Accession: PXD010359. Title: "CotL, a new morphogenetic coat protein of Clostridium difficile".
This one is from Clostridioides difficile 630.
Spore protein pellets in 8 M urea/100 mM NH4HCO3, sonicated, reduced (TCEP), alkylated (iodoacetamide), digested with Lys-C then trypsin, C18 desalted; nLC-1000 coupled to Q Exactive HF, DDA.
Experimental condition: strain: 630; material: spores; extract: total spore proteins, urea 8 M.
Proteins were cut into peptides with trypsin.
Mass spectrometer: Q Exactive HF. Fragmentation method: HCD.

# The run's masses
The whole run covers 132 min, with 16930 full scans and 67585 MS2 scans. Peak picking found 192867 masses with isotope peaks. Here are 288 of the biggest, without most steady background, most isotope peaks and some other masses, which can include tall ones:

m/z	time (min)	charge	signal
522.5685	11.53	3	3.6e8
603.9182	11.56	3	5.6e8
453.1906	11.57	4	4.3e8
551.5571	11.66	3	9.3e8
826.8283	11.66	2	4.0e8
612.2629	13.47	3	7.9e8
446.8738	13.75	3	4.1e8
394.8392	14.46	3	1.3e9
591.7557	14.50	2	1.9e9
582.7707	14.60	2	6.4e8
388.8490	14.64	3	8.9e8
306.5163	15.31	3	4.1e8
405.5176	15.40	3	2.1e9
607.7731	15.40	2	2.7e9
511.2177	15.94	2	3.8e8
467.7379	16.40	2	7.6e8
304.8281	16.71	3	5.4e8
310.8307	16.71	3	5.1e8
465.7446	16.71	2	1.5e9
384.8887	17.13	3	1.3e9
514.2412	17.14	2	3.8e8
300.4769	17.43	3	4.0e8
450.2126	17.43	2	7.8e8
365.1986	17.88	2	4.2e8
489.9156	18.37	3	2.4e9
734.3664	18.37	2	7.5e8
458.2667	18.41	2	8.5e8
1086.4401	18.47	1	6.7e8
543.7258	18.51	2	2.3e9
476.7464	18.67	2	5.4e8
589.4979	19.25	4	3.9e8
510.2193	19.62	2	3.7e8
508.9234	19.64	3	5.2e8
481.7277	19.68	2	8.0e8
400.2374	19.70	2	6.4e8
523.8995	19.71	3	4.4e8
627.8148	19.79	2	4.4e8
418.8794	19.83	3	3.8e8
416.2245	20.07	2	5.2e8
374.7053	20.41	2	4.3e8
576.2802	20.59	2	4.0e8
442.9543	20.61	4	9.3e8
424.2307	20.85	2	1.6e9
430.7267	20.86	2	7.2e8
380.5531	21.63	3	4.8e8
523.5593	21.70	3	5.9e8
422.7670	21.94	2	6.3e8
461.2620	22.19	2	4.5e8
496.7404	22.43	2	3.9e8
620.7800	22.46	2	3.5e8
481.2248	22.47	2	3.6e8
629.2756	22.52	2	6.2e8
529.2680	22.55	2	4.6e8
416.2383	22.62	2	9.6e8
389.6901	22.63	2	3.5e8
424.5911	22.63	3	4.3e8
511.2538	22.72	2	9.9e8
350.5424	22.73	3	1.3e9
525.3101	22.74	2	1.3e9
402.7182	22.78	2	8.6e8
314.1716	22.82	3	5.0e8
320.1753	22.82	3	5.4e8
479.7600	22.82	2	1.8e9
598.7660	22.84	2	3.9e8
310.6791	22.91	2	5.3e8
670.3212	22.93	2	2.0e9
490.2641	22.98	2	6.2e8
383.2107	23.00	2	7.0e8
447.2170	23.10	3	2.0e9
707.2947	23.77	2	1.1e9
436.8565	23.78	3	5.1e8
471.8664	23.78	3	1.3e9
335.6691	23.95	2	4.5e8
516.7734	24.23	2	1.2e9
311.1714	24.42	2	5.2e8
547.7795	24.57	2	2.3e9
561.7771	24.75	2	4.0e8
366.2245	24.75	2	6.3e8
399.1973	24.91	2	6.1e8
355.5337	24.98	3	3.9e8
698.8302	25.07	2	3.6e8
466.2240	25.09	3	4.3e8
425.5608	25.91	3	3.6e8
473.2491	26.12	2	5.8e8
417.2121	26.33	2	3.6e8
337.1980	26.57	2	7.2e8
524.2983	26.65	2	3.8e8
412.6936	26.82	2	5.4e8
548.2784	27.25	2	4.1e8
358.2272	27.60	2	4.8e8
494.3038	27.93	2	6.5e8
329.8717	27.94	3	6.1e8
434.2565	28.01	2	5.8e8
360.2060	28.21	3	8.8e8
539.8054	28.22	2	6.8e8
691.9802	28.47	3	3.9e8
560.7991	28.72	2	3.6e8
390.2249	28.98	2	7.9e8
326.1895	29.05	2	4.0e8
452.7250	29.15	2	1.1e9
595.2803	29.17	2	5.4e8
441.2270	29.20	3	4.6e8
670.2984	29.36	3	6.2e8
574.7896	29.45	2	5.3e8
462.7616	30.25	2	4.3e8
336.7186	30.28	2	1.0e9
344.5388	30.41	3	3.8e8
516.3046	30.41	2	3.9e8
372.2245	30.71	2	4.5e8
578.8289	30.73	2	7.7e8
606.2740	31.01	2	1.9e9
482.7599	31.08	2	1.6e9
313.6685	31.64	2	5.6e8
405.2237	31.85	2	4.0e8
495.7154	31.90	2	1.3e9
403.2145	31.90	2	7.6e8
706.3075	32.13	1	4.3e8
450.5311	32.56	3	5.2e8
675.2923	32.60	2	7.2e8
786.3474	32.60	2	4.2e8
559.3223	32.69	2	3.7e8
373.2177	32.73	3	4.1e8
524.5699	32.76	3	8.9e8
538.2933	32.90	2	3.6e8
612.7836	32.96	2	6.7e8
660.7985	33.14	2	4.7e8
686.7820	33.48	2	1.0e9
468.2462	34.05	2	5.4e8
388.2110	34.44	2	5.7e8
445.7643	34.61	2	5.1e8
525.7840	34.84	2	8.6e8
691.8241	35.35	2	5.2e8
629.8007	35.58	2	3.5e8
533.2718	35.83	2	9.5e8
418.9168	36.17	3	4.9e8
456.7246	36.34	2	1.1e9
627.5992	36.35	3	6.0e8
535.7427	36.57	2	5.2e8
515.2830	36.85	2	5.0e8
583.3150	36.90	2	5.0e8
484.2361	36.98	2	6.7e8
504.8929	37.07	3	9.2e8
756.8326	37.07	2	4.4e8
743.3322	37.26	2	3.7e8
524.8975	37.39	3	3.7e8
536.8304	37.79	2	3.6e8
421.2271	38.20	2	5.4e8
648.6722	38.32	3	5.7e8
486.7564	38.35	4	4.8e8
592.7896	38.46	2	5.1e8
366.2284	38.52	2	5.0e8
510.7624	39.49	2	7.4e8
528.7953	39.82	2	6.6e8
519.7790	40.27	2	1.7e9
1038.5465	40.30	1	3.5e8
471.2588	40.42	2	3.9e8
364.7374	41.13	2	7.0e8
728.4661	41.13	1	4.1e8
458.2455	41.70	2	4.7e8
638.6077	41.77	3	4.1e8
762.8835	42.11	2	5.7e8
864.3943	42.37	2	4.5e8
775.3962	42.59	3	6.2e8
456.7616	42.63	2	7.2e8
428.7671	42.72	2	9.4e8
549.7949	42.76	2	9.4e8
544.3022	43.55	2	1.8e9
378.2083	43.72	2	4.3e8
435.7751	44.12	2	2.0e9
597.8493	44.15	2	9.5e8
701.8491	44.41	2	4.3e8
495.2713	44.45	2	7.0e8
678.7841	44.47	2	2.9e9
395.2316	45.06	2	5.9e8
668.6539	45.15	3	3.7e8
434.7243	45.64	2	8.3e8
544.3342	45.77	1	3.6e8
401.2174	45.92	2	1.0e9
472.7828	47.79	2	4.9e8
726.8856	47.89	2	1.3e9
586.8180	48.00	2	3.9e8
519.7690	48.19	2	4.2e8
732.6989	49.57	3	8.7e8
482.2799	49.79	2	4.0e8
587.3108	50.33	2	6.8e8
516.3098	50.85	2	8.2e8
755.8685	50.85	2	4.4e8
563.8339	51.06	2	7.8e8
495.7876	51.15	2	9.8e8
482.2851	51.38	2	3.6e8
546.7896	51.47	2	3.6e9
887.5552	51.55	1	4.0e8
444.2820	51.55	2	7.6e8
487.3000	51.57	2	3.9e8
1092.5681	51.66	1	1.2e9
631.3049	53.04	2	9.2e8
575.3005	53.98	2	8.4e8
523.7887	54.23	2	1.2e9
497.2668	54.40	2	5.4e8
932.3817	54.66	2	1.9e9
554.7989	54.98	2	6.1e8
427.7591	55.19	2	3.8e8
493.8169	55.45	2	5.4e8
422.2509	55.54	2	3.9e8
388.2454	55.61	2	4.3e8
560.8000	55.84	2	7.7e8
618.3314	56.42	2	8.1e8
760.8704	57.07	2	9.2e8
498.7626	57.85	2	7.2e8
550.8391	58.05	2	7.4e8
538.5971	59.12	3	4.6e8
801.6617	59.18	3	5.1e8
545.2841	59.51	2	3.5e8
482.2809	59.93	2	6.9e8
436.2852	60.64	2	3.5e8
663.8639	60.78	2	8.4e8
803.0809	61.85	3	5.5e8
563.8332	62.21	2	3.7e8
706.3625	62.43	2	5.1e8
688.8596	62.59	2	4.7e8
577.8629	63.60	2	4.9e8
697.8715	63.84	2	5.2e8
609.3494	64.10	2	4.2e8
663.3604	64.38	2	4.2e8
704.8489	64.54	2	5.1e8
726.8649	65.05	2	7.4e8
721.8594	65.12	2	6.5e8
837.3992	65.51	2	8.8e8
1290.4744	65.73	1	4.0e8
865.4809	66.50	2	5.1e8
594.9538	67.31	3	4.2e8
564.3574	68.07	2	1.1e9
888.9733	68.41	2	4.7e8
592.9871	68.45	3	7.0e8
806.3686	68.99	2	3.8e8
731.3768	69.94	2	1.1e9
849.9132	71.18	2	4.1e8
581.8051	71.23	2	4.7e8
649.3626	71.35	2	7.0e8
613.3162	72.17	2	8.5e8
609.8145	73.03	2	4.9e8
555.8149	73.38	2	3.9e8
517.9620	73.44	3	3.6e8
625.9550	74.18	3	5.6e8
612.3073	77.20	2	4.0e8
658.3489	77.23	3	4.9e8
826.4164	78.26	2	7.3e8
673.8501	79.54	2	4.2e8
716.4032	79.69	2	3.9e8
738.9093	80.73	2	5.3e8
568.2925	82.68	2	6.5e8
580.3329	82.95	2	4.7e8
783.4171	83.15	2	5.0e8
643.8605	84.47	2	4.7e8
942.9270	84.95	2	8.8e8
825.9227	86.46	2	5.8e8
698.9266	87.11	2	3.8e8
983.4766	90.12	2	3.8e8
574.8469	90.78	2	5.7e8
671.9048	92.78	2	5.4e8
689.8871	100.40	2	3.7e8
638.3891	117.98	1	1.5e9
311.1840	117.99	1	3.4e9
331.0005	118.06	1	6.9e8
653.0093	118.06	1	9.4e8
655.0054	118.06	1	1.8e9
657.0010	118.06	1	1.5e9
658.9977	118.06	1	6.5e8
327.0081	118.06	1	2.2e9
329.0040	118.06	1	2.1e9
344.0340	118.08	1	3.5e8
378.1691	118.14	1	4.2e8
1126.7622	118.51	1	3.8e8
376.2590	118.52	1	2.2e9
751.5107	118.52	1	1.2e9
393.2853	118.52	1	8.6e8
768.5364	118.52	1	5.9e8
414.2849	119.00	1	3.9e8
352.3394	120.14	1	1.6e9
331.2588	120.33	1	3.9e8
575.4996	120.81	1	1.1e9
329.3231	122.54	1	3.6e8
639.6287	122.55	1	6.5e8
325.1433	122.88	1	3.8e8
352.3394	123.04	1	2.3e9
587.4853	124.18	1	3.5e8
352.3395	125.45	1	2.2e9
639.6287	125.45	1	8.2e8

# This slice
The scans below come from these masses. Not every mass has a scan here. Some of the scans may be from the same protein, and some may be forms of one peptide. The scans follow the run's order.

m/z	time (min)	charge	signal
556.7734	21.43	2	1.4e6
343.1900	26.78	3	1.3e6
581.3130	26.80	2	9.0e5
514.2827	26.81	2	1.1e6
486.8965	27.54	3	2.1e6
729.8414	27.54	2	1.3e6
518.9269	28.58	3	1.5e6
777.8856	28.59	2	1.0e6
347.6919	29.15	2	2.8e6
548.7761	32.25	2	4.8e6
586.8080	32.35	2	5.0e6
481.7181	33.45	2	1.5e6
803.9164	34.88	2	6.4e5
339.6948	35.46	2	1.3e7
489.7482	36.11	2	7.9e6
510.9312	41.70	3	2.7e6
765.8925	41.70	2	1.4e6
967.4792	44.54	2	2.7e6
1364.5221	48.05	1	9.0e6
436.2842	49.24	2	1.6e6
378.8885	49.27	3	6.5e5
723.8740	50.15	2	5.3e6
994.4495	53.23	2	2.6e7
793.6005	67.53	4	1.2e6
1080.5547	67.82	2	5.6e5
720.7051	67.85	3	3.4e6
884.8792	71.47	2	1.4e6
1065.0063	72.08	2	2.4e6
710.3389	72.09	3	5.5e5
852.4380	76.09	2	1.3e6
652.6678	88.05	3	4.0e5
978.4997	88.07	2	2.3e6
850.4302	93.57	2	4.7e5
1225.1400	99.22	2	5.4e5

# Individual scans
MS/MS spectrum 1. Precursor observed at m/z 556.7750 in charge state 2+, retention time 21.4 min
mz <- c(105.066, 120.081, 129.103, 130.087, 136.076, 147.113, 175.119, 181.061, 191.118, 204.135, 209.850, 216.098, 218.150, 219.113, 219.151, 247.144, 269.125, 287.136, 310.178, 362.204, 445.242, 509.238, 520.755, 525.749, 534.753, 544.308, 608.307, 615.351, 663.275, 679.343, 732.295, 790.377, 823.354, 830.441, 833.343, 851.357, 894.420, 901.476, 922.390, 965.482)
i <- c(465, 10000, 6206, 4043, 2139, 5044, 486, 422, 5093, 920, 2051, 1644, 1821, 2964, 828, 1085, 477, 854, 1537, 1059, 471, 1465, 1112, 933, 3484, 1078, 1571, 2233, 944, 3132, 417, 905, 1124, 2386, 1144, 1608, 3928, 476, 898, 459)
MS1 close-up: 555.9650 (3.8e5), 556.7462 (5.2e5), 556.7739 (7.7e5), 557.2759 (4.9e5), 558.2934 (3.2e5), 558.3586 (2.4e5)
Potential peptides:
1. FASQAVM[Oxidation]GSAK 99%
From: Pyrroline-5-carboxylate reductase (proC1, Q180C5)
Interpreted peaks: 147.113 = y1 +K | 218.150 = y2 +A | 362.204 = y4 +GS | 509.238 = y5 +M[Oxidation] | 608.307 = y6 +V | 679.343 = y7 +A | 965.482 = y10 +ASQ | 219.113 = b2 +FA | 129.103 = y1-H2O | 130.087 = y1-NH3 | 445.242 = y5-CH4SO | 544.308 = y6-CH4SO | 790.377 = y8-NH3 | 830.441 = y9-CH4SO | 901.476 = y10-CH4SO | 191.118 = a2 | 216.098 = SQ internal | 269.125 = ASQ-H2O internal | 287.136 = ASQ internal | 120.081 = immonium F

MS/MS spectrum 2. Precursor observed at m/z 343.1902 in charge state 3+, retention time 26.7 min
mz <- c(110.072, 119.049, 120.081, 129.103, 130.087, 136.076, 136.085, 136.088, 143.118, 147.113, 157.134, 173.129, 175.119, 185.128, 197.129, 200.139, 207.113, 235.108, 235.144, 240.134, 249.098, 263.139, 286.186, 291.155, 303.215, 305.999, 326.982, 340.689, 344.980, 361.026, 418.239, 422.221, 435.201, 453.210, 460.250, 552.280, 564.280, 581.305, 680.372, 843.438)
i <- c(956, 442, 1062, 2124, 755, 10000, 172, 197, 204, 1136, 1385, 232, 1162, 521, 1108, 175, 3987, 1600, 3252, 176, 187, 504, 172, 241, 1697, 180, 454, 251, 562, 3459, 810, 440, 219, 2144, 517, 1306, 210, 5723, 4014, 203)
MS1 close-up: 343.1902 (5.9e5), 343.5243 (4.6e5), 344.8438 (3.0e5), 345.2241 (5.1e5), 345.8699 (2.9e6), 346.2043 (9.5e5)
Potential peptides:
1. LAYVYDRK 99%
From: Multiprotein-complex assembly TPR repeat-containing protein (CD630_21230, Q185R2)
Interpreted peaks: 147.113 = y1 +K | 303.215 = y2 +R | 418.239 = y3 +D | 581.305 = y4 +Y | 291.155 = y4++ | 680.372 = y5 +V | 340.689 = y5++ | 843.438 = y6 +Y | 422.221 = y6++ | 185.128 = b2 +LA | 129.103 = y1-H2O | 130.087 = y1-NH3 | 286.186 = y2-NH3 | 564.280 = y4-NH3 | 157.134 = a2 | 207.113 = AY-CO internal | 235.108 = AY internal | 235.144 = YV-CO internal | 263.139 = YV internal | 435.201 = YDR internal | 136.076 = immonium Y

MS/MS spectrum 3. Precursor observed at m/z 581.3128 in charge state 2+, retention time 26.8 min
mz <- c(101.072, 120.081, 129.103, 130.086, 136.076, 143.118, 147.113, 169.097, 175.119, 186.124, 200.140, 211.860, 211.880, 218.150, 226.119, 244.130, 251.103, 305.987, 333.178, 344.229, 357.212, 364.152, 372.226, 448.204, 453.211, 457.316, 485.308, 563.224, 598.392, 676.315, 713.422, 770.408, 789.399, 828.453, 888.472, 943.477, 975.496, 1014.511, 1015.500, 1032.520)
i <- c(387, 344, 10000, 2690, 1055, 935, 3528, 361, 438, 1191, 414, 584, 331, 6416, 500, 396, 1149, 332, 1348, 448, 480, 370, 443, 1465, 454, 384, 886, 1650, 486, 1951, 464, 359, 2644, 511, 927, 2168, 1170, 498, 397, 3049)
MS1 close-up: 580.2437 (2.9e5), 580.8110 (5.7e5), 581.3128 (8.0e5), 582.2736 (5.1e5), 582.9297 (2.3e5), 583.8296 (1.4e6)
Potential peptides:
1. KGSVLLDDDAK at M+1 99%
From: Multiprotein-complex assembly TPR repeat-containing protein (CD630_21230, Q185R2)
Interpreted peaks: 147.113 = y1 +K | 218.150 = y2 +A | 333.178 = y3 +D | 448.204 = y4 +D | 676.315 = y6 +LD | 789.399 = y7 +L | 888.472 = y8 +V | 975.496 = y9 +S | 1032.520 = y10 +G | 186.124 = b2 +KG | 372.226 = b4 +SV | 485.308 = b5 +L | 598.392 = b6 +L | 713.422 = b7 +D | 357.212 = b7++ | 828.453 = b8 +D | 943.477 = b9 +D | 1014.511 = b10 +A | 129.103 = y1-H2O | 130.086 = y1-NH3 | 200.140 = y2-H2O | 1015.500 = y10-NH3 | 169.097 = b2-NH3 | 344.229 = a4 | 457.316 = a5 | 226.119 = GSV-H2O internal | 244.130 = GSV internal

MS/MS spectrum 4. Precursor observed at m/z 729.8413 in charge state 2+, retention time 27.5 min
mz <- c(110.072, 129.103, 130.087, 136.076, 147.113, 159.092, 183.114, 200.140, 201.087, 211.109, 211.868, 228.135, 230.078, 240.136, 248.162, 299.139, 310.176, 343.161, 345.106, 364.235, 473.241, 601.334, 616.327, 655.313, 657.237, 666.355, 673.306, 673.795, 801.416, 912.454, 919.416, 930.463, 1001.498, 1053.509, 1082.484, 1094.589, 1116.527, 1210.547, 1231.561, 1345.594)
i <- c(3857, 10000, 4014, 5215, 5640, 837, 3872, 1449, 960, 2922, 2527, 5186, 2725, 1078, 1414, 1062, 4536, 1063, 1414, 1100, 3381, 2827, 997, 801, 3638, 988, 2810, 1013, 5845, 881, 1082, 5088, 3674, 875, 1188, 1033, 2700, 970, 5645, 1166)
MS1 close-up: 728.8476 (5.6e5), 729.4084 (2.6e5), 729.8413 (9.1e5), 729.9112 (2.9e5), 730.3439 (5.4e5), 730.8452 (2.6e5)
Potential peptides:
1. LNDDAEAEKYYK 99%
From: Multiprotein-complex assembly TPR repeat-containing protein (CD630_21230, Q185R2)
Interpreted peaks: 147.113 = y1 +K | 310.176 = y2 +Y | 473.241 = y3 +Y | 601.334 = y4 +K | 801.416 = y6 +AE | 930.463 = y7 +E | 1001.498 = y8 +A | 1116.527 = y9 +D | 1231.561 = y10 +D | 1345.594 = y11 +N | 673.306 = y11++ | 228.135 = b2 +LN | 343.161 = b3 +D | 129.103 = y1-H2O | 130.087 = y1-NH3 | 912.454 = y7-H2O | 211.109 = b2-NH3 | 200.140 = a2 | 201.087 = AE internal | 230.078 = ND internal | 345.106 = NDD internal | 136.076 = immonium Y

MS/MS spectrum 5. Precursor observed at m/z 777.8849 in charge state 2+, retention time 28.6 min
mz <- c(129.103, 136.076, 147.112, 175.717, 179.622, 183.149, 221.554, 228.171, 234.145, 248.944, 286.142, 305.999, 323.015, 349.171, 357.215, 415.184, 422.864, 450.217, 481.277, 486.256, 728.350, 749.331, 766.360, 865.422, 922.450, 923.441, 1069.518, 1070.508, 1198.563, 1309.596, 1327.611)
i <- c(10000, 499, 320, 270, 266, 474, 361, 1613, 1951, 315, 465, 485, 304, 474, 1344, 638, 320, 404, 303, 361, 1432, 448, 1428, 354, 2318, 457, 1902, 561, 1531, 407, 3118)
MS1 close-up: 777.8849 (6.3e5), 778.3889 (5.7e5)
Potential peptides:
1. VKEEFGVNTTTDSK 99%
From: Pyrroline-5-carboxylate reductase (proC1, Q180C5)
Interpreted peaks: 147.112 = y1 +K | 234.145 = y2 +S | 349.171 = y3 +D | 450.217 = y4 +T | 766.360 = y7 +NTT | 865.422 = y8 +V | 922.450 = y9 +G | 1069.518 = y10 +F | 1198.563 = y11 +E | 1327.611 = y12 +E | 728.350 = y13++ +K | 228.171 = b2 +VK | 357.215 = b3 +E | 486.256 = b4 +E | 129.103 = y1-H2O | 749.331 = y7-NH3 | 1309.596 = y12-H2O

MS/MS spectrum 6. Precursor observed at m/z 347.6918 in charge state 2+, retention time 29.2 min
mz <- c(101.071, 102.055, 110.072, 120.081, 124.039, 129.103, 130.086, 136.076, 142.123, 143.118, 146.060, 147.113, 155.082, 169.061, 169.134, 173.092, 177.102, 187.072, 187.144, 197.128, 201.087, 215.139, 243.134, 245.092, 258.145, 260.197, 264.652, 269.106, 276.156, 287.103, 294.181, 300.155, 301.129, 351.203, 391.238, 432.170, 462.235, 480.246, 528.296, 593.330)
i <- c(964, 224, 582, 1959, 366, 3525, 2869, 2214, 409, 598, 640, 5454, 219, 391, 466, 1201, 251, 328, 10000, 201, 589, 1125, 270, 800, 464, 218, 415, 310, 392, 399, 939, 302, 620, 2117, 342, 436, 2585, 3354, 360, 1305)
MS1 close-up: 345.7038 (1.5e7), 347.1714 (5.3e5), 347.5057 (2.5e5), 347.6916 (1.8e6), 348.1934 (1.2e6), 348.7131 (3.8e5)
Potential peptides:
1. TLGFIGS 85%
From: Pyrroline-5-carboxylate reductase (proC1, Q180C5)
Interpreted peaks: 276.156 = y3 +IGS | 480.246 = y5 +GF | 593.330 = y6 +L | 215.139 = b2 +TL | 258.145 = y3-H2O | 462.235 = y5-H2O | 197.128 = b2-H2O | 187.144 = a2 | 120.081 = immonium F

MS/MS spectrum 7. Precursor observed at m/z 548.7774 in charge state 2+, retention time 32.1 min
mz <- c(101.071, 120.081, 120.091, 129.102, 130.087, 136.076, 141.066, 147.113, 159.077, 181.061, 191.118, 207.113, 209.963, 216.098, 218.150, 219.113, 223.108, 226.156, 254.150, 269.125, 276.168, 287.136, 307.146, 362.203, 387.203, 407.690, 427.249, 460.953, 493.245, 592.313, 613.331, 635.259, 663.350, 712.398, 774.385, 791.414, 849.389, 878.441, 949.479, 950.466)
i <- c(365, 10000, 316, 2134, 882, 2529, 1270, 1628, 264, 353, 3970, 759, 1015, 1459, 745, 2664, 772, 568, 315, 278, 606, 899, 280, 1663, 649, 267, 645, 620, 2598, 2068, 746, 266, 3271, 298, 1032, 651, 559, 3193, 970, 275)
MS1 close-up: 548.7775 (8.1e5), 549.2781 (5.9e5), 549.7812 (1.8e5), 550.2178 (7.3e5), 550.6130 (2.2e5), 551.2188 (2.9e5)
Relative to scan 1, this peptide measures about 16.00 Da lighter. Recurring here: scan 1's b2, y1, y2 and y4. Moved by the same mass: scan 1's y5 to 493.245, y6 to 592.313, y7 to 663.350, y10 to 949.479.
Potential peptides:
1. FASQAVMGSAK 99%
From: Pyrroline-5-carboxylate reductase (proC1, Q180C5)
Interpreted peaks: 147.113 = y1 +K | 218.150 = y2 +A | 362.203 = y4 +GS | 493.245 = y5 +M | 592.313 = y6 +V | 663.350 = y7 +A | 791.414 = y8 +Q | 878.441 = y9 +S | 949.479 = y10 +A | 219.113 = b2 +FA | 129.102 = y1-H2O | 130.087 = y1-NH3 | 774.385 = y8-NH3 | 387.203 = y8-H2O++ | 191.118 = a2 | 141.066 = AS-H2O internal | 159.077 = AS internal | 216.098 = SQ internal | 269.125 = ASQ-H2O internal | 287.136 = ASQ internal | 101.071 = immonium Q | 120.081 = immonium F

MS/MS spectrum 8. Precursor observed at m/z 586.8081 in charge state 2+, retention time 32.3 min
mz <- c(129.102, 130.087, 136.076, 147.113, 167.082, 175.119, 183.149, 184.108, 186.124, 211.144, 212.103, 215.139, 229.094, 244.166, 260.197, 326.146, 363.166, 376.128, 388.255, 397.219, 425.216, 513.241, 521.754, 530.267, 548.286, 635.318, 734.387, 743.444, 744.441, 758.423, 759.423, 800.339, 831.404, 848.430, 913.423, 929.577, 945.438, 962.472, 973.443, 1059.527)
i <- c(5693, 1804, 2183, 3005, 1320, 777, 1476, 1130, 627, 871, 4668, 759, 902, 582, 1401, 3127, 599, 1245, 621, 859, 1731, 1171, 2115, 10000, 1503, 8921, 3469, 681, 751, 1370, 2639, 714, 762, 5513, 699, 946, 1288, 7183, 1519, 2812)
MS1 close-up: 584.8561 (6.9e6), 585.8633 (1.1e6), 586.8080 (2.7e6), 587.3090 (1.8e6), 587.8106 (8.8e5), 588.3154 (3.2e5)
Potential peptides:
1. IPNNVSC[Carbamidomethyl]QIK 99%
From: Multiprotein-complex assembly TPR repeat-containing protein (CD630_21230, Q185R2)
Interpreted peaks: 147.113 = y1 +K | 260.197 = y2 +I | 388.255 = y3 +Q | 548.286 = y4 +C[Carbamidomethyl] | 635.318 = y5 +S | 734.387 = y6 +V | 848.430 = y7 +N | 962.472 = y8 +N | 1059.527 = y9 +P | 530.267 = y9++ | 211.144 = b2 +IP | 913.423 = b8 | 129.102 = y1-H2O | 130.087 = y1-NH3 | 831.404 = y7-NH3 | 945.438 = y8-NH3 | 521.754 = y9-NH3++ | 183.149 = a2 | 184.108 = PN-CO internal | 212.103 = PN internal | 229.094 = NN internal | 326.146 = PNN internal | 376.128 = SC[Carbamidomethyl]Q internal | 425.216 = PNNV internal

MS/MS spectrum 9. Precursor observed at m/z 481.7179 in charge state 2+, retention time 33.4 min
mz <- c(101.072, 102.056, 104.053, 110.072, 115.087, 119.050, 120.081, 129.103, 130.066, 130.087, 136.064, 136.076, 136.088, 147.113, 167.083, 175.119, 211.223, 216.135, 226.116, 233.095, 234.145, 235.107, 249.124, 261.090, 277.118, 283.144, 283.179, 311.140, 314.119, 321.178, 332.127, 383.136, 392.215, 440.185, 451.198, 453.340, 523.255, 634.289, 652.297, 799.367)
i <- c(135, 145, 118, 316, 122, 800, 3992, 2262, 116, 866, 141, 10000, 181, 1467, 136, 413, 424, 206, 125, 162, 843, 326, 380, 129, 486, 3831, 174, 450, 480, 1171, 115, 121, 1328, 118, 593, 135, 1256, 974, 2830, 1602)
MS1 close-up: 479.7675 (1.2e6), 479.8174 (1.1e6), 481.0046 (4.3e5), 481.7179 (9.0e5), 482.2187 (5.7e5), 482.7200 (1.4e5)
Potential peptides:
1. YFEMASSK 99%
From: Multiprotein-complex assembly TPR repeat-containing protein (CD630_21230, Q185R2)
Interpreted peaks: 147.113 = y1 +K | 234.145 = y2 +S | 321.178 = y3 +S | 392.215 = y4 +A | 523.255 = y5 +M | 652.297 = y6 +E | 799.367 = y7 +F | 311.140 = b2 +YF | 440.185 = b3 +E | 129.103 = y1-H2O | 130.087 = y1-NH3 | 216.135 = y2-H2O | 634.289 = y6-H2O | 283.144 = a2 | 233.095 = EM-CO internal | 249.124 = FE-CO internal | 261.090 = EM internal | 277.118 = FE internal | 314.119 = EMA-H2O internal | 332.127 = EMA internal | 102.056 = immonium E | 104.053 = immonium M | 120.081 = immonium F | 136.076 = immonium Y

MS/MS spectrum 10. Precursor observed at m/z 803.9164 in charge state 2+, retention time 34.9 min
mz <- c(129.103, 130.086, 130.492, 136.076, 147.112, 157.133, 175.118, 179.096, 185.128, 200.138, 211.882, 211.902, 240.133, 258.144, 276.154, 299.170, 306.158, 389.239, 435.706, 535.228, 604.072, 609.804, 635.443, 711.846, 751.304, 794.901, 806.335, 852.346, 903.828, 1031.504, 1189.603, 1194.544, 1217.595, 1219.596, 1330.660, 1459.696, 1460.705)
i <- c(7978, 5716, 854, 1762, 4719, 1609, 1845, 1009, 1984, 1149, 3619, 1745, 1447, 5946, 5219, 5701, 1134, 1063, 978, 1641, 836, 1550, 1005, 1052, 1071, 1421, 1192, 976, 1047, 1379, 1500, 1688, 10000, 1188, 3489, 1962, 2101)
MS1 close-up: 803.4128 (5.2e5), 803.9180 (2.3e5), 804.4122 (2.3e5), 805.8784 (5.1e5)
Potential peptides:
1. LANLYNRENEIEK at M+1 99%
From: Multiprotein-complex assembly TPR repeat-containing protein (CD630_21230, Q185R2)
Interpreted peaks: 147.112 = y1 +K | 276.154 = y2 +E | 389.239 = y3 +I | 1031.504 = y8 | 185.128 = b2 +LA | 299.170 = b3 +N | 1217.595 = b10 | 1330.660 = b11 +I | 1459.696 = b12 +E | 129.103 = y1-H2O | 130.086 = y1-NH3 | 258.144 = y2-H2O | 157.133 = a2 | 794.901 = p-NH3++ | 136.076 = immonium Y | 1460.705 = b12 M+1

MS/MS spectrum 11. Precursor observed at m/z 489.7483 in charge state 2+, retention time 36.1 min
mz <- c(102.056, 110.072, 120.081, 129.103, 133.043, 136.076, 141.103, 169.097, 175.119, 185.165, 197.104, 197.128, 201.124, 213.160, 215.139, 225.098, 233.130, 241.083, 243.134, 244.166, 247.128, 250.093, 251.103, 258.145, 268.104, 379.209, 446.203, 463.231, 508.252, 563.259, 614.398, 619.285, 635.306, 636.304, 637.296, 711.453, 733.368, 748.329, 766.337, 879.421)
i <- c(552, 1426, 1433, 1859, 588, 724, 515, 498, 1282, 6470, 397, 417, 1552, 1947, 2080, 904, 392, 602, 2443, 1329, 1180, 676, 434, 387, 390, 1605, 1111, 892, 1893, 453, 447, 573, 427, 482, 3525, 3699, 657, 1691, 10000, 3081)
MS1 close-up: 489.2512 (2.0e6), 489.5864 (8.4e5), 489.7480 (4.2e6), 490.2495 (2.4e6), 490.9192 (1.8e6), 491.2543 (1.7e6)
Potential peptides:
1. VLEEEGFR 99%
From: Pyrroline-5-carboxylate reductase (proC1, Q180C5)
Interpreted peaks: 175.119 = y1 +R | 379.209 = y3 +GF | 508.252 = y4 +E | 637.296 = y5 +E | 766.337 = y6 +E | 879.421 = y7 +L | 213.160 = b2 +VL | 619.285 = y5-H2O | 748.329 = y6-H2O | 185.165 = a2 | 215.139 = LE-CO internal | 243.134 = LE internal | 102.056 = immonium E | 120.081 = immonium F

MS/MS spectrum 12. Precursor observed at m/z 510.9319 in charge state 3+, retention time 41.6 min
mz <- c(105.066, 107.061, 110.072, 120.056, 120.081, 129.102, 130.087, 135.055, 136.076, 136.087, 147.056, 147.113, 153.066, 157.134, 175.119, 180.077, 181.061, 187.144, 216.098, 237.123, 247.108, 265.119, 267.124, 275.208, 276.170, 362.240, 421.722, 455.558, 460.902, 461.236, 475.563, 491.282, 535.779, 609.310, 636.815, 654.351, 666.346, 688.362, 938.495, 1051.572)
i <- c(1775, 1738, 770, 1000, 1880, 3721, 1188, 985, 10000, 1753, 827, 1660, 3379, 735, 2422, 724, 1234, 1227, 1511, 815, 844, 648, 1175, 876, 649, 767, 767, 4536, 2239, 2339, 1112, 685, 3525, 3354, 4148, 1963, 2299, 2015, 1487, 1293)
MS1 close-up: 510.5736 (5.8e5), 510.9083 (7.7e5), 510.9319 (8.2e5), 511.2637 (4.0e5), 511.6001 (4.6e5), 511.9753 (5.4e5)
Potential peptides:
1. SQYTLGNIYESKK 99%
From: Multiprotein-complex assembly TPR repeat-containing protein (CD630_21230, Q185R2)
Interpreted peaks: 147.113 = y1 +K | 275.208 = y2 +K | 362.240 = y3 +S | 491.282 = y4 +E | 654.351 = y5 +Y | 938.495 = y8 +GNI | 1051.572 = y9 +L | 216.098 = b2 +SQ | 129.102 = y1-H2O | 130.087 = y1-NH3 | 461.236 = y8-NH3++ | 136.076 = immonium Y

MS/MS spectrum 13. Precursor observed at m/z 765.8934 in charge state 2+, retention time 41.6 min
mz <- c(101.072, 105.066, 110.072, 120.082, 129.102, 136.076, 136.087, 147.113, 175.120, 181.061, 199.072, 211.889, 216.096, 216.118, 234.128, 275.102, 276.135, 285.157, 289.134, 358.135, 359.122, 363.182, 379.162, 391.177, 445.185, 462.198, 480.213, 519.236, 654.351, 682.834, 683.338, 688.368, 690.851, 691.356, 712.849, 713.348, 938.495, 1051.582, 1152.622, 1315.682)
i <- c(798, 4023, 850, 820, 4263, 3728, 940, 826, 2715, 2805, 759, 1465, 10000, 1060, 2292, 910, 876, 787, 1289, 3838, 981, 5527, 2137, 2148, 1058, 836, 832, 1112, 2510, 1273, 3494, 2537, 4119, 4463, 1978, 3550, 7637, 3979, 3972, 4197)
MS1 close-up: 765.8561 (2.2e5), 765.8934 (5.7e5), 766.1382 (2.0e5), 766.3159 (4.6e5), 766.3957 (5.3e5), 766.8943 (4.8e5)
Same neutral mass as scan 12, in a different charge state and at about the same time. Recurring here: scan 12's b2, y1, y5, y8 and y9.
Potential peptides:
1. SQYTLGNIYESKK 99%
From: Multiprotein-complex assembly TPR repeat-containing protein (CD630_21230, Q185R2)
Interpreted peaks: 147.113 = y1 +K | 654.351 = y5 | 938.495 = y8 +GNI | 1051.582 = y9 +L | 1152.622 = y10 +T | 1315.682 = y11 +Y | 216.096 = b2 +SQ | 379.162 = b3 +Y | 480.213 = b4 +T | 129.102 = y1-H2O | 199.072 = b2-NH3 | 462.198 = b4-H2O | 285.157 = LGN internal | 101.072 = immonium Q | 136.076 = immonium Y

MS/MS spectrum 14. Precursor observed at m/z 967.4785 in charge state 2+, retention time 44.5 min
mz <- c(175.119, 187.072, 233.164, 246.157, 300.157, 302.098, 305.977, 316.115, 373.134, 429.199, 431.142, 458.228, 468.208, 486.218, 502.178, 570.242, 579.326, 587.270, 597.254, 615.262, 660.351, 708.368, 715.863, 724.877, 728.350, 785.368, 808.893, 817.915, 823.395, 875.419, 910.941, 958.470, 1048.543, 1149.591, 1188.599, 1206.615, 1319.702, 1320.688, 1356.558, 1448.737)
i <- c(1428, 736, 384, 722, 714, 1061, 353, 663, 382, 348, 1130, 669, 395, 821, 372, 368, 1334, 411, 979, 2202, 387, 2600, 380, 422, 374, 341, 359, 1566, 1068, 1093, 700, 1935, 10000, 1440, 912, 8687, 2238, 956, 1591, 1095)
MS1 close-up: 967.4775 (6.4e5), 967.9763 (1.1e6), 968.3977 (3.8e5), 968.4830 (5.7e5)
Potential peptides: unassigned

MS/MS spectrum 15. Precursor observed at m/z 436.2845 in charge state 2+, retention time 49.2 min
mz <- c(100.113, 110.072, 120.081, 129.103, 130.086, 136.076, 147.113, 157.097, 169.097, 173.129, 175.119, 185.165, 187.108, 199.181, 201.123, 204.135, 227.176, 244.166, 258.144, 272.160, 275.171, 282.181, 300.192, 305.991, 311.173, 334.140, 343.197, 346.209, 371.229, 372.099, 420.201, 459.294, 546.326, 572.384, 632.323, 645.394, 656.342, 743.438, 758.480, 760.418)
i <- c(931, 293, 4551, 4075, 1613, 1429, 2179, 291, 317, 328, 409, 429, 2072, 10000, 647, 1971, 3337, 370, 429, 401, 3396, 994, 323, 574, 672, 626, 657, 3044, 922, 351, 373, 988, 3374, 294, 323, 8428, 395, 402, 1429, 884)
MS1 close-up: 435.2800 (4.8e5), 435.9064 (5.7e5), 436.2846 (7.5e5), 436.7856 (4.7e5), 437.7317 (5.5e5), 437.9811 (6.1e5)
Potential peptides:
1. IIVSIAAGK 99%
From: Pyrroline-5-carboxylate reductase (proC1, Q180C5)
Interpreted peaks: 147.113 = y1 +K | 204.135 = y2 +G | 275.171 = y3 +A | 346.209 = y4 +A | 459.294 = y5 +I | 546.326 = y6 +S | 645.394 = y7 +V | 758.480 = y8 +I | 227.176 = b2 +II | 129.103 = y1-H2O | 130.086 = y1-NH3 | 187.108 = y2-NH3 | 258.144 = y3-NH3 | 371.229 = y8-NH3++ | 199.181 = a2 | 173.129 = SI-CO internal | 201.123 = SI internal | 272.160 = SIA internal | 282.181 = IVS-H2O internal | 300.192 = IVS internal | 343.197 = SIAA internal

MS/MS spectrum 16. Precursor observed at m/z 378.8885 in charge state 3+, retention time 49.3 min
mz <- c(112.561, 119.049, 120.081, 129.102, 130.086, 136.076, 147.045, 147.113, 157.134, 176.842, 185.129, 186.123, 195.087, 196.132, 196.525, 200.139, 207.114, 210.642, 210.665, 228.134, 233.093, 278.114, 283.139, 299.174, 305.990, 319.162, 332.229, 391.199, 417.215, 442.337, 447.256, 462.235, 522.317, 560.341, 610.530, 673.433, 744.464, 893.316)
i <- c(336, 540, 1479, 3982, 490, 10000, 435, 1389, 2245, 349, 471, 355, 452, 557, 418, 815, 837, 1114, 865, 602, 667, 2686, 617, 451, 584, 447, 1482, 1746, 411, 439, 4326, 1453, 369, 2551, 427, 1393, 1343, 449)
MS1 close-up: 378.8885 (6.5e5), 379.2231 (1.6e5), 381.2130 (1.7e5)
Potential peptides:
1. YNLAILN[Deamidated]GKK 99%
From: Multiprotein-complex assembly TPR repeat-containing protein (CD630_21230, Q185R2)
Interpreted peaks: 147.113 = y1 +K | 332.229 = y3 +GK | 447.256 = y4 +N[Deamidated] | 560.341 = y5 +L | 744.464 = y7 +AI | 278.114 = b2 +YN | 391.199 = b3 +L | 462.235 = b4 +A | 129.102 = y1-H2O | 130.086 = y1-NH3 | 157.134 = LA-CO internal | 185.129 = LA internal | 186.123 = GK internal | 200.139 = NL-CO internal | 228.134 = NL internal | 299.174 = NLA internal | 136.076 = immonium Y

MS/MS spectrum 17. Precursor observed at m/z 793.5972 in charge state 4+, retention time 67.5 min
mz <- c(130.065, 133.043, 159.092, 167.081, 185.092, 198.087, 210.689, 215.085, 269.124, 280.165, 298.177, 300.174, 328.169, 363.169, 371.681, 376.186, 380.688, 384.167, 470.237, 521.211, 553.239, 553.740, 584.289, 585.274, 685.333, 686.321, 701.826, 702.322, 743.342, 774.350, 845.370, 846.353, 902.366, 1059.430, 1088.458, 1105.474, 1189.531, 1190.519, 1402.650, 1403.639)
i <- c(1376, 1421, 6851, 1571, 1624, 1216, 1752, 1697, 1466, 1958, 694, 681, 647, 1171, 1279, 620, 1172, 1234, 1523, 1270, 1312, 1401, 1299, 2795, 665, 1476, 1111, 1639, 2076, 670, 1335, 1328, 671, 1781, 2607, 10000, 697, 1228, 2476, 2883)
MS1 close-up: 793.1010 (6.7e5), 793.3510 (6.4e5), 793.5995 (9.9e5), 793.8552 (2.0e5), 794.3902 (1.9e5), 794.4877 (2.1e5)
Potential peptides: unknown

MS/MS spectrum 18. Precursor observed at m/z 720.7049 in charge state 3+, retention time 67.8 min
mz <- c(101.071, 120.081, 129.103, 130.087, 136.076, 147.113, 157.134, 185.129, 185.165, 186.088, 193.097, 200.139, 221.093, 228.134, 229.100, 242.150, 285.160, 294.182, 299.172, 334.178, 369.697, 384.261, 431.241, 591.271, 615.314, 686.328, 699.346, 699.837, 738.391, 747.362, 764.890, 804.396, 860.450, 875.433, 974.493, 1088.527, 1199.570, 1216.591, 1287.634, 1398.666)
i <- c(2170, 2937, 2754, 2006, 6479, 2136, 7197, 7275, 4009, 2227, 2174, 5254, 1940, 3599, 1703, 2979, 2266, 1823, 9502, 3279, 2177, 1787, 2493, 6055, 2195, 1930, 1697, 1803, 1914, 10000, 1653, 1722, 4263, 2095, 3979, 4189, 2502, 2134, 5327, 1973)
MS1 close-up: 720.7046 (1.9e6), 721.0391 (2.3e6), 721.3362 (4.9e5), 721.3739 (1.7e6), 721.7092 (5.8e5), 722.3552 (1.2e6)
Potential peptides:
1. IANLGYLQAQNNLGVC[Carbamidomethyl]HFK 99%
From: Multiprotein-complex assembly TPR repeat-containing protein (CD630_21230, Q185R2)
Interpreted peaks: 147.113 = y1 +K | 294.182 = y2 +F | 431.241 = y3 +H | 591.271 = y4 +C[Carbamidomethyl] | 747.362 = y6 +GV | 860.450 = y7 +L | 974.493 = y8 +N | 1088.527 = y9 +N | 1216.591 = y10 +Q | 1287.634 = y11 +A | 764.890 = y13++ +LQ | 185.129 = b2 +IA | 299.172 = b3 +N | 129.103 = y1-H2O | 130.087 = y1-NH3 | 1199.570 = y10-NH3 | 1398.666 = y12-NH3 | 699.837 = y12-NH3++ | 615.314 = b6-NH3 | 157.134 = a2 | 186.088 = AN internal | 193.097 = GY-CO internal | 200.139 = NL-CO internal | 221.093 = GY internal | 228.134 = NL internal | 242.150 = LQ internal | 334.178 = LGY internal | 101.071 = immonium Q | 120.081 = immonium F | 136.076 = immonium Y

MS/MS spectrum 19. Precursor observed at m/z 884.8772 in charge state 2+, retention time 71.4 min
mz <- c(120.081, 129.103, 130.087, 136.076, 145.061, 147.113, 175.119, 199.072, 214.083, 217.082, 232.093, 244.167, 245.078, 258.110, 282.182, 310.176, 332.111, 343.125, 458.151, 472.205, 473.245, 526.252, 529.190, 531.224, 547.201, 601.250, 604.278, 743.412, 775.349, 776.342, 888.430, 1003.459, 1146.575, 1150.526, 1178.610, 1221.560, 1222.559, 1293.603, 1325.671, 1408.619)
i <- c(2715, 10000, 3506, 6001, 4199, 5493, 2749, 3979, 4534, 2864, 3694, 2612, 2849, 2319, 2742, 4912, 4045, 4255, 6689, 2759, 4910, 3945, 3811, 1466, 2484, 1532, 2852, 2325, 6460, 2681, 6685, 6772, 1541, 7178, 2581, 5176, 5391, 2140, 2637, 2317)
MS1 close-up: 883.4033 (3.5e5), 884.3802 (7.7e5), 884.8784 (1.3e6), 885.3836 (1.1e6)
Potential peptides:
1. SGSEDAAFDLGNMYYK at M+1 99%
From: Multiprotein-complex assembly TPR repeat-containing protein (CD630_21230, Q185R2)
Interpreted peaks: 147.113 = y1 +K | 310.176 = y2 +Y | 473.245 = y3 +Y | 604.278 = y4 +M | 775.349 = y6 +GN | 888.430 = y7 +L | 1003.459 = y8 +D | 1150.526 = y9 +F | 1221.560 = y10 +A | 145.061 = b2 +SG | 232.093 = b3 +S | 547.201 = b6 +EDA | 129.103 = y1-H2O | 130.087 = y1-NH3 | 214.083 = b3-H2O | 343.125 = b4-H2O | 458.151 = b5-H2O | 529.190 = b6-H2O | 199.072 = SE-H2O internal | 217.082 = SE internal | 245.078 = ED internal | 258.110 = DAA internal | 332.111 = SED internal | 120.081 = immonium F | 136.076 = immonium Y | 1222.559 = y10 M+1

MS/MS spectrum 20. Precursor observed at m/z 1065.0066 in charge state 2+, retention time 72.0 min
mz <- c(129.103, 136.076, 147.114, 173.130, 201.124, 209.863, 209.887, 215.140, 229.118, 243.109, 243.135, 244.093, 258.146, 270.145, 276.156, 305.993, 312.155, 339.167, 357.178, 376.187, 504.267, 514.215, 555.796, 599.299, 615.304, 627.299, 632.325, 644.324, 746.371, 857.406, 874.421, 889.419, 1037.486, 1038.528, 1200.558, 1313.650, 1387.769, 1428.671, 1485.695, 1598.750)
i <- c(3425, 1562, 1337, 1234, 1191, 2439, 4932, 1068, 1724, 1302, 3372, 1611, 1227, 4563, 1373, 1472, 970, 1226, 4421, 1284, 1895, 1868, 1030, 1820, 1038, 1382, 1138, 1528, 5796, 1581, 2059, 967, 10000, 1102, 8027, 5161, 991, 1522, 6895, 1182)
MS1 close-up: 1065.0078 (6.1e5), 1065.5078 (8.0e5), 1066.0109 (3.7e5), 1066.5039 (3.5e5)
Potential peptides:
1. SSLENLGDLYYQNQDIEK 99%
From: Multiprotein-complex assembly TPR repeat-containing protein (CD630_21230, Q185R2)
Interpreted peaks: 147.114 = y1 +K | 276.156 = y2 +E | 504.267 = y4 +DI | 632.325 = y5 +Q | 746.371 = y6 +N | 874.421 = y7 +Q | 1037.486 = y8 +Y | 1200.558 = y9 +Y | 1313.650 = y10 +L | 1428.671 = y11 +D | 1485.695 = y12 +G | 1598.750 = y13 +L | 644.324 = b6 | 129.103 = y1-H2O | 258.146 = y2-H2O | 615.304 = y5-NH3 | 857.406 = y7-NH3 | 270.145 = b3-H2O | 514.215 = b5-NH3 | 627.299 = b6-NH3 | 173.130 = SL-CO internal | 201.124 = SL internal | 215.140 = LE-CO internal | 229.118 = DL internal | 243.109 = QN internal | 243.135 = LE internal | 244.093 = EN internal | 339.167 = LEN-H2O internal | 357.178 = LEN internal | 136.076 = immonium Y

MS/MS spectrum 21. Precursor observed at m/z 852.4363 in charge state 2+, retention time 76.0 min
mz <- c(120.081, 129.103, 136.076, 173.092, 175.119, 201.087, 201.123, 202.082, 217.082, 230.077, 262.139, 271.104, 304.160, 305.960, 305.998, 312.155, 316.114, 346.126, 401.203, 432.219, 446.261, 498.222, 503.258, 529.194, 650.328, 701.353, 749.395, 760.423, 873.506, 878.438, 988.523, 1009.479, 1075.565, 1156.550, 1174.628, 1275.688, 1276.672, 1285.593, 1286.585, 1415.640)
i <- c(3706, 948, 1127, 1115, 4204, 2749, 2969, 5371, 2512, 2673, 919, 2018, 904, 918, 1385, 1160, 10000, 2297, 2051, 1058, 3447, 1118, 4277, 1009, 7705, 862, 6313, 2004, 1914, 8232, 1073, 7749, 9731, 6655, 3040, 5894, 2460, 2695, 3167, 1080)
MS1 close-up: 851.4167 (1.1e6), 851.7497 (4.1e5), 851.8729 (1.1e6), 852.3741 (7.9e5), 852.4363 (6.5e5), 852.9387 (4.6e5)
Potential peptides:
1. AEDITVSDLSQVALDK 99%
From: Pyrroline-5-carboxylate reductase (proC1, Q180C5)
Interpreted peaks: 262.139 = y2 +DK | 446.261 = y4 +AL | 760.423 = y7 +SQV | 873.506 = y8 +L | 988.523 = y9 +D | 1075.565 = y10 +S | 1174.628 = y11 +V | 1275.688 = y12 +T | 201.087 = b2 +AE | 316.114 = b3 +D | 129.103 = y1-H2O | 173.092 = a2
Probable second peptide in the scan: SNSEEFMEVFAQER/2 at m/z 851.87, with 175.119 = y1 | 202.082 = b2 | 304.160 = y2 | 432.219 = y3 | 503.258 = y4 | 650.328 = y5 | 749.395 = y6 | 878.438 = y7 | 1009.479 = y8 | 1156.550 = y9 | 1285.593 = y10

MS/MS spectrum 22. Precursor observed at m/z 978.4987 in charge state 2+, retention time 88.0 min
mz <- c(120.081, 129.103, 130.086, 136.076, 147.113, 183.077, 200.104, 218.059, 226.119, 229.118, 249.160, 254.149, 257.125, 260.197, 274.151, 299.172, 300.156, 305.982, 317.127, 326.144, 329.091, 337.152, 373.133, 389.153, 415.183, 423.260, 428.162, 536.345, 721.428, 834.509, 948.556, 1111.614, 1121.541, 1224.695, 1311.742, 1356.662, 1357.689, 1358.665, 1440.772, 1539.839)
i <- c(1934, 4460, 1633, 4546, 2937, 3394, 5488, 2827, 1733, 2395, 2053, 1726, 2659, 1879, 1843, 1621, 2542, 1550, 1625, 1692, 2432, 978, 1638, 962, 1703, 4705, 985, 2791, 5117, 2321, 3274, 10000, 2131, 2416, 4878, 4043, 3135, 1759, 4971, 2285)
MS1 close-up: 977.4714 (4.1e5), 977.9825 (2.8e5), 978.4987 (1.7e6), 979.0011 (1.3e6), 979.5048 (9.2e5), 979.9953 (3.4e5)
Potential peptides:
1. AQGC[Carbamidomethyl]VESIYNLGQIYLK 99%
From: Multiprotein-complex assembly TPR repeat-containing protein (CD630_21230, Q185R2)
Interpreted peaks: 147.113 = y1 +K | 260.197 = y2 +L | 423.260 = y3 +Y | 536.345 = y4 +I | 721.428 = y6 +GQ | 834.509 = y7 +L | 948.556 = y8 +N | 1111.614 = y9 +Y | 1224.695 = y10 +I | 1311.742 = y11 +S | 1440.772 = y12 +E | 1539.839 = y13 +V | 200.104 = b2 +AQ | 257.125 = b3 +G | 129.103 = y1-H2O | 130.086 = y1-NH3 | 183.077 = b2-NH3 | 218.059 = GC[Carbamidomethyl] internal | 229.118 = VE internal | 299.172 = LGQ internal | 317.127 = GC[Carbamidomethyl]V internal | 136.076 = immonium Y

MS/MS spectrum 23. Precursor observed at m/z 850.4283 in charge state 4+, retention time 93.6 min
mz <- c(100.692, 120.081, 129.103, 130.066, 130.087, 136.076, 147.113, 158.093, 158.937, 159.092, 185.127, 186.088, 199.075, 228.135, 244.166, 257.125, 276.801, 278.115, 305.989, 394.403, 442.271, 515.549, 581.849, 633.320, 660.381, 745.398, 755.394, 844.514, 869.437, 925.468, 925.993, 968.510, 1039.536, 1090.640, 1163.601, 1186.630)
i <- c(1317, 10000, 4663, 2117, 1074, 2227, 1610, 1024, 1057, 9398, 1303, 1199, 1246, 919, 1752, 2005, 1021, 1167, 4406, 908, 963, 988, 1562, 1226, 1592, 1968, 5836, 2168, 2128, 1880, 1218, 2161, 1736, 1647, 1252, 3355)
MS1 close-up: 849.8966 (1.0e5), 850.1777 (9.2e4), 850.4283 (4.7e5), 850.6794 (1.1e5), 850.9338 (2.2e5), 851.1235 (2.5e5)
Potential peptides: no confident match

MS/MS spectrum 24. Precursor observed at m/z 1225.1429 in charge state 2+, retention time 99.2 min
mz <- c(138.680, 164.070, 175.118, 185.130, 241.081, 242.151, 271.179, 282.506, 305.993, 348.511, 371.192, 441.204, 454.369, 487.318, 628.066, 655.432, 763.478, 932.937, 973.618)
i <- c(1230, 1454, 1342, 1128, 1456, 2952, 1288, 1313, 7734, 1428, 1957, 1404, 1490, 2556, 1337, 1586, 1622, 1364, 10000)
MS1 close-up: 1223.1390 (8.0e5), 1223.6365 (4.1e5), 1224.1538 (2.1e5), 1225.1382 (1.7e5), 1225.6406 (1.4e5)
Potential peptides:
1. LQEEVIDEEEYVPIYILNIK 90%
From: Multiprotein-complex assembly TPR repeat-containing protein (CD630_21230, Q185R2)
Interpreted peaks: 487.318 = y4 | 763.478 = y6 +YI | 973.618 = y8 +PI | 242.151 = b2 +LQ | 371.192 = b3 +E

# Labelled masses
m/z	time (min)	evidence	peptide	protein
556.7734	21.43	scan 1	FASQAVM[Oxidation]GSAK	proC1
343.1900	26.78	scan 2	LAYVYDRK	Multiprotein-complex assembly TPR repeat-containing protein (Q185R2)
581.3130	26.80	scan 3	KGSVLLDDDAK at M+1	Multiprotein-complex assembly TPR repeat-containing protein (Q185R2)
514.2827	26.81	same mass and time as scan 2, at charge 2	LAYVYDRK	Multiprotein-complex assembly TPR repeat-containing protein (Q185R2)
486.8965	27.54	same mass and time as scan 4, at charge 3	LNDDAEAEKYYK	Multiprotein-complex assembly TPR repeat-containing protein (Q185R2)
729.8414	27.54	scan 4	LNDDAEAEKYYK	Multiprotein-complex assembly TPR repeat-containing protein (Q185R2)
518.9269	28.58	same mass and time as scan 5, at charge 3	VKEEFGVNTTTDSK	proC1
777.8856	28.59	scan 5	VKEEFGVNTTTDSK	proC1
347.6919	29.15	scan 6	TLGFIGS	proC1
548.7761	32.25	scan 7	FASQAVMGSAK	proC1
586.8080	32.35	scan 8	IPNNVSC[Carbamidomethyl]QIK	Multiprotein-complex assembly TPR repeat-containing protein (Q185R2)
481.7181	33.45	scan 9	YFEMASSK	Multiprotein-complex assembly TPR repeat-containing protein (Q185R2)
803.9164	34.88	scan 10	LANLYNRENEIEK at M+1	Multiprotein-complex assembly TPR repeat-containing protein (Q185R2)
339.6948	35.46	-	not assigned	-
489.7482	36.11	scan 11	VLEEEGFR	proC1
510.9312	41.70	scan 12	SQYTLGNIYESKK	Multiprotein-complex assembly TPR repeat-containing protein (Q185R2)
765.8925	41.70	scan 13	SQYTLGNIYESKK	Multiprotein-complex assembly TPR repeat-containing protein (Q185R2)
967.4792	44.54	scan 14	not assigned	-
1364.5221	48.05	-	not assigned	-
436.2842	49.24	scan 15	IIVSIAAGK	proC1
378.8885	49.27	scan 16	YNLAILN[Deamidated]GKK	Multiprotein-complex assembly TPR repeat-containing protein (Q185R2)
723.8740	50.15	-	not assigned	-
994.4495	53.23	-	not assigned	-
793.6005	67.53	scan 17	not assigned	-
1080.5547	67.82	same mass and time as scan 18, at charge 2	IANLGYLQAQNNLGVC[Carbamidomethyl]HFK	Multiprotein-complex assembly TPR repeat-containing protein (Q185R2)
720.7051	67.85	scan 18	IANLGYLQAQNNLGVC[Carbamidomethyl]HFK	Multiprotein-complex assembly TPR repeat-containing protein (Q185R2)
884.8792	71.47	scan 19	SGSEDAAFDLGNMYYK at M+1	Multiprotein-complex assembly TPR repeat-containing protein (Q185R2)
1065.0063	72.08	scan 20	SSLENLGDLYYQNQDIEK	Multiprotein-complex assembly TPR repeat-containing protein (Q185R2)
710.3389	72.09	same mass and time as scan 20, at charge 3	SSLENLGDLYYQNQDIEK	Multiprotein-complex assembly TPR repeat-containing protein (Q185R2)
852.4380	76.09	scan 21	AEDITVSDLSQVALDK	proC1
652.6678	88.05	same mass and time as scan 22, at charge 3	AQGC[Carbamidomethyl]VESIYNLGQIYLK	Multiprotein-complex assembly TPR repeat-containing protein (Q185R2)
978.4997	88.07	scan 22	AQGC[Carbamidomethyl]VESIYNLGQIYLK	Multiprotein-complex assembly TPR repeat-containing protein (Q185R2)
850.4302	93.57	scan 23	not assigned	-
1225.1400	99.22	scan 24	LQEEVIDEEEYVPIYILNIK	Multiprotein-complex assembly TPR repeat-containing protein (Q185R2)

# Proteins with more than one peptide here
- Scans 1, 5, 6, 7, 11, 15 and 21: 6 peptides of Pyrroline-5-carboxylate reductase (proC1, Q180C5). These scans cover residues 3-9, 28-57, 91-99, 202-212 and 241-248 of its 267 residues.
- Scans 2, 3, 4, 8, 9, 10, 12, 13, 16, 18, 19, 20, 22 and 24: 13 peptides of Multiprotein-complex assembly TPR repeat-containing protein (CD630_21230, Q185R2). These scans cover residues 52-64, 79-94, 108-126, 171-191, 248-255, 280-292, 339-356, 364-373, 422-429, 493-521 and 582-601 of its 623 residues.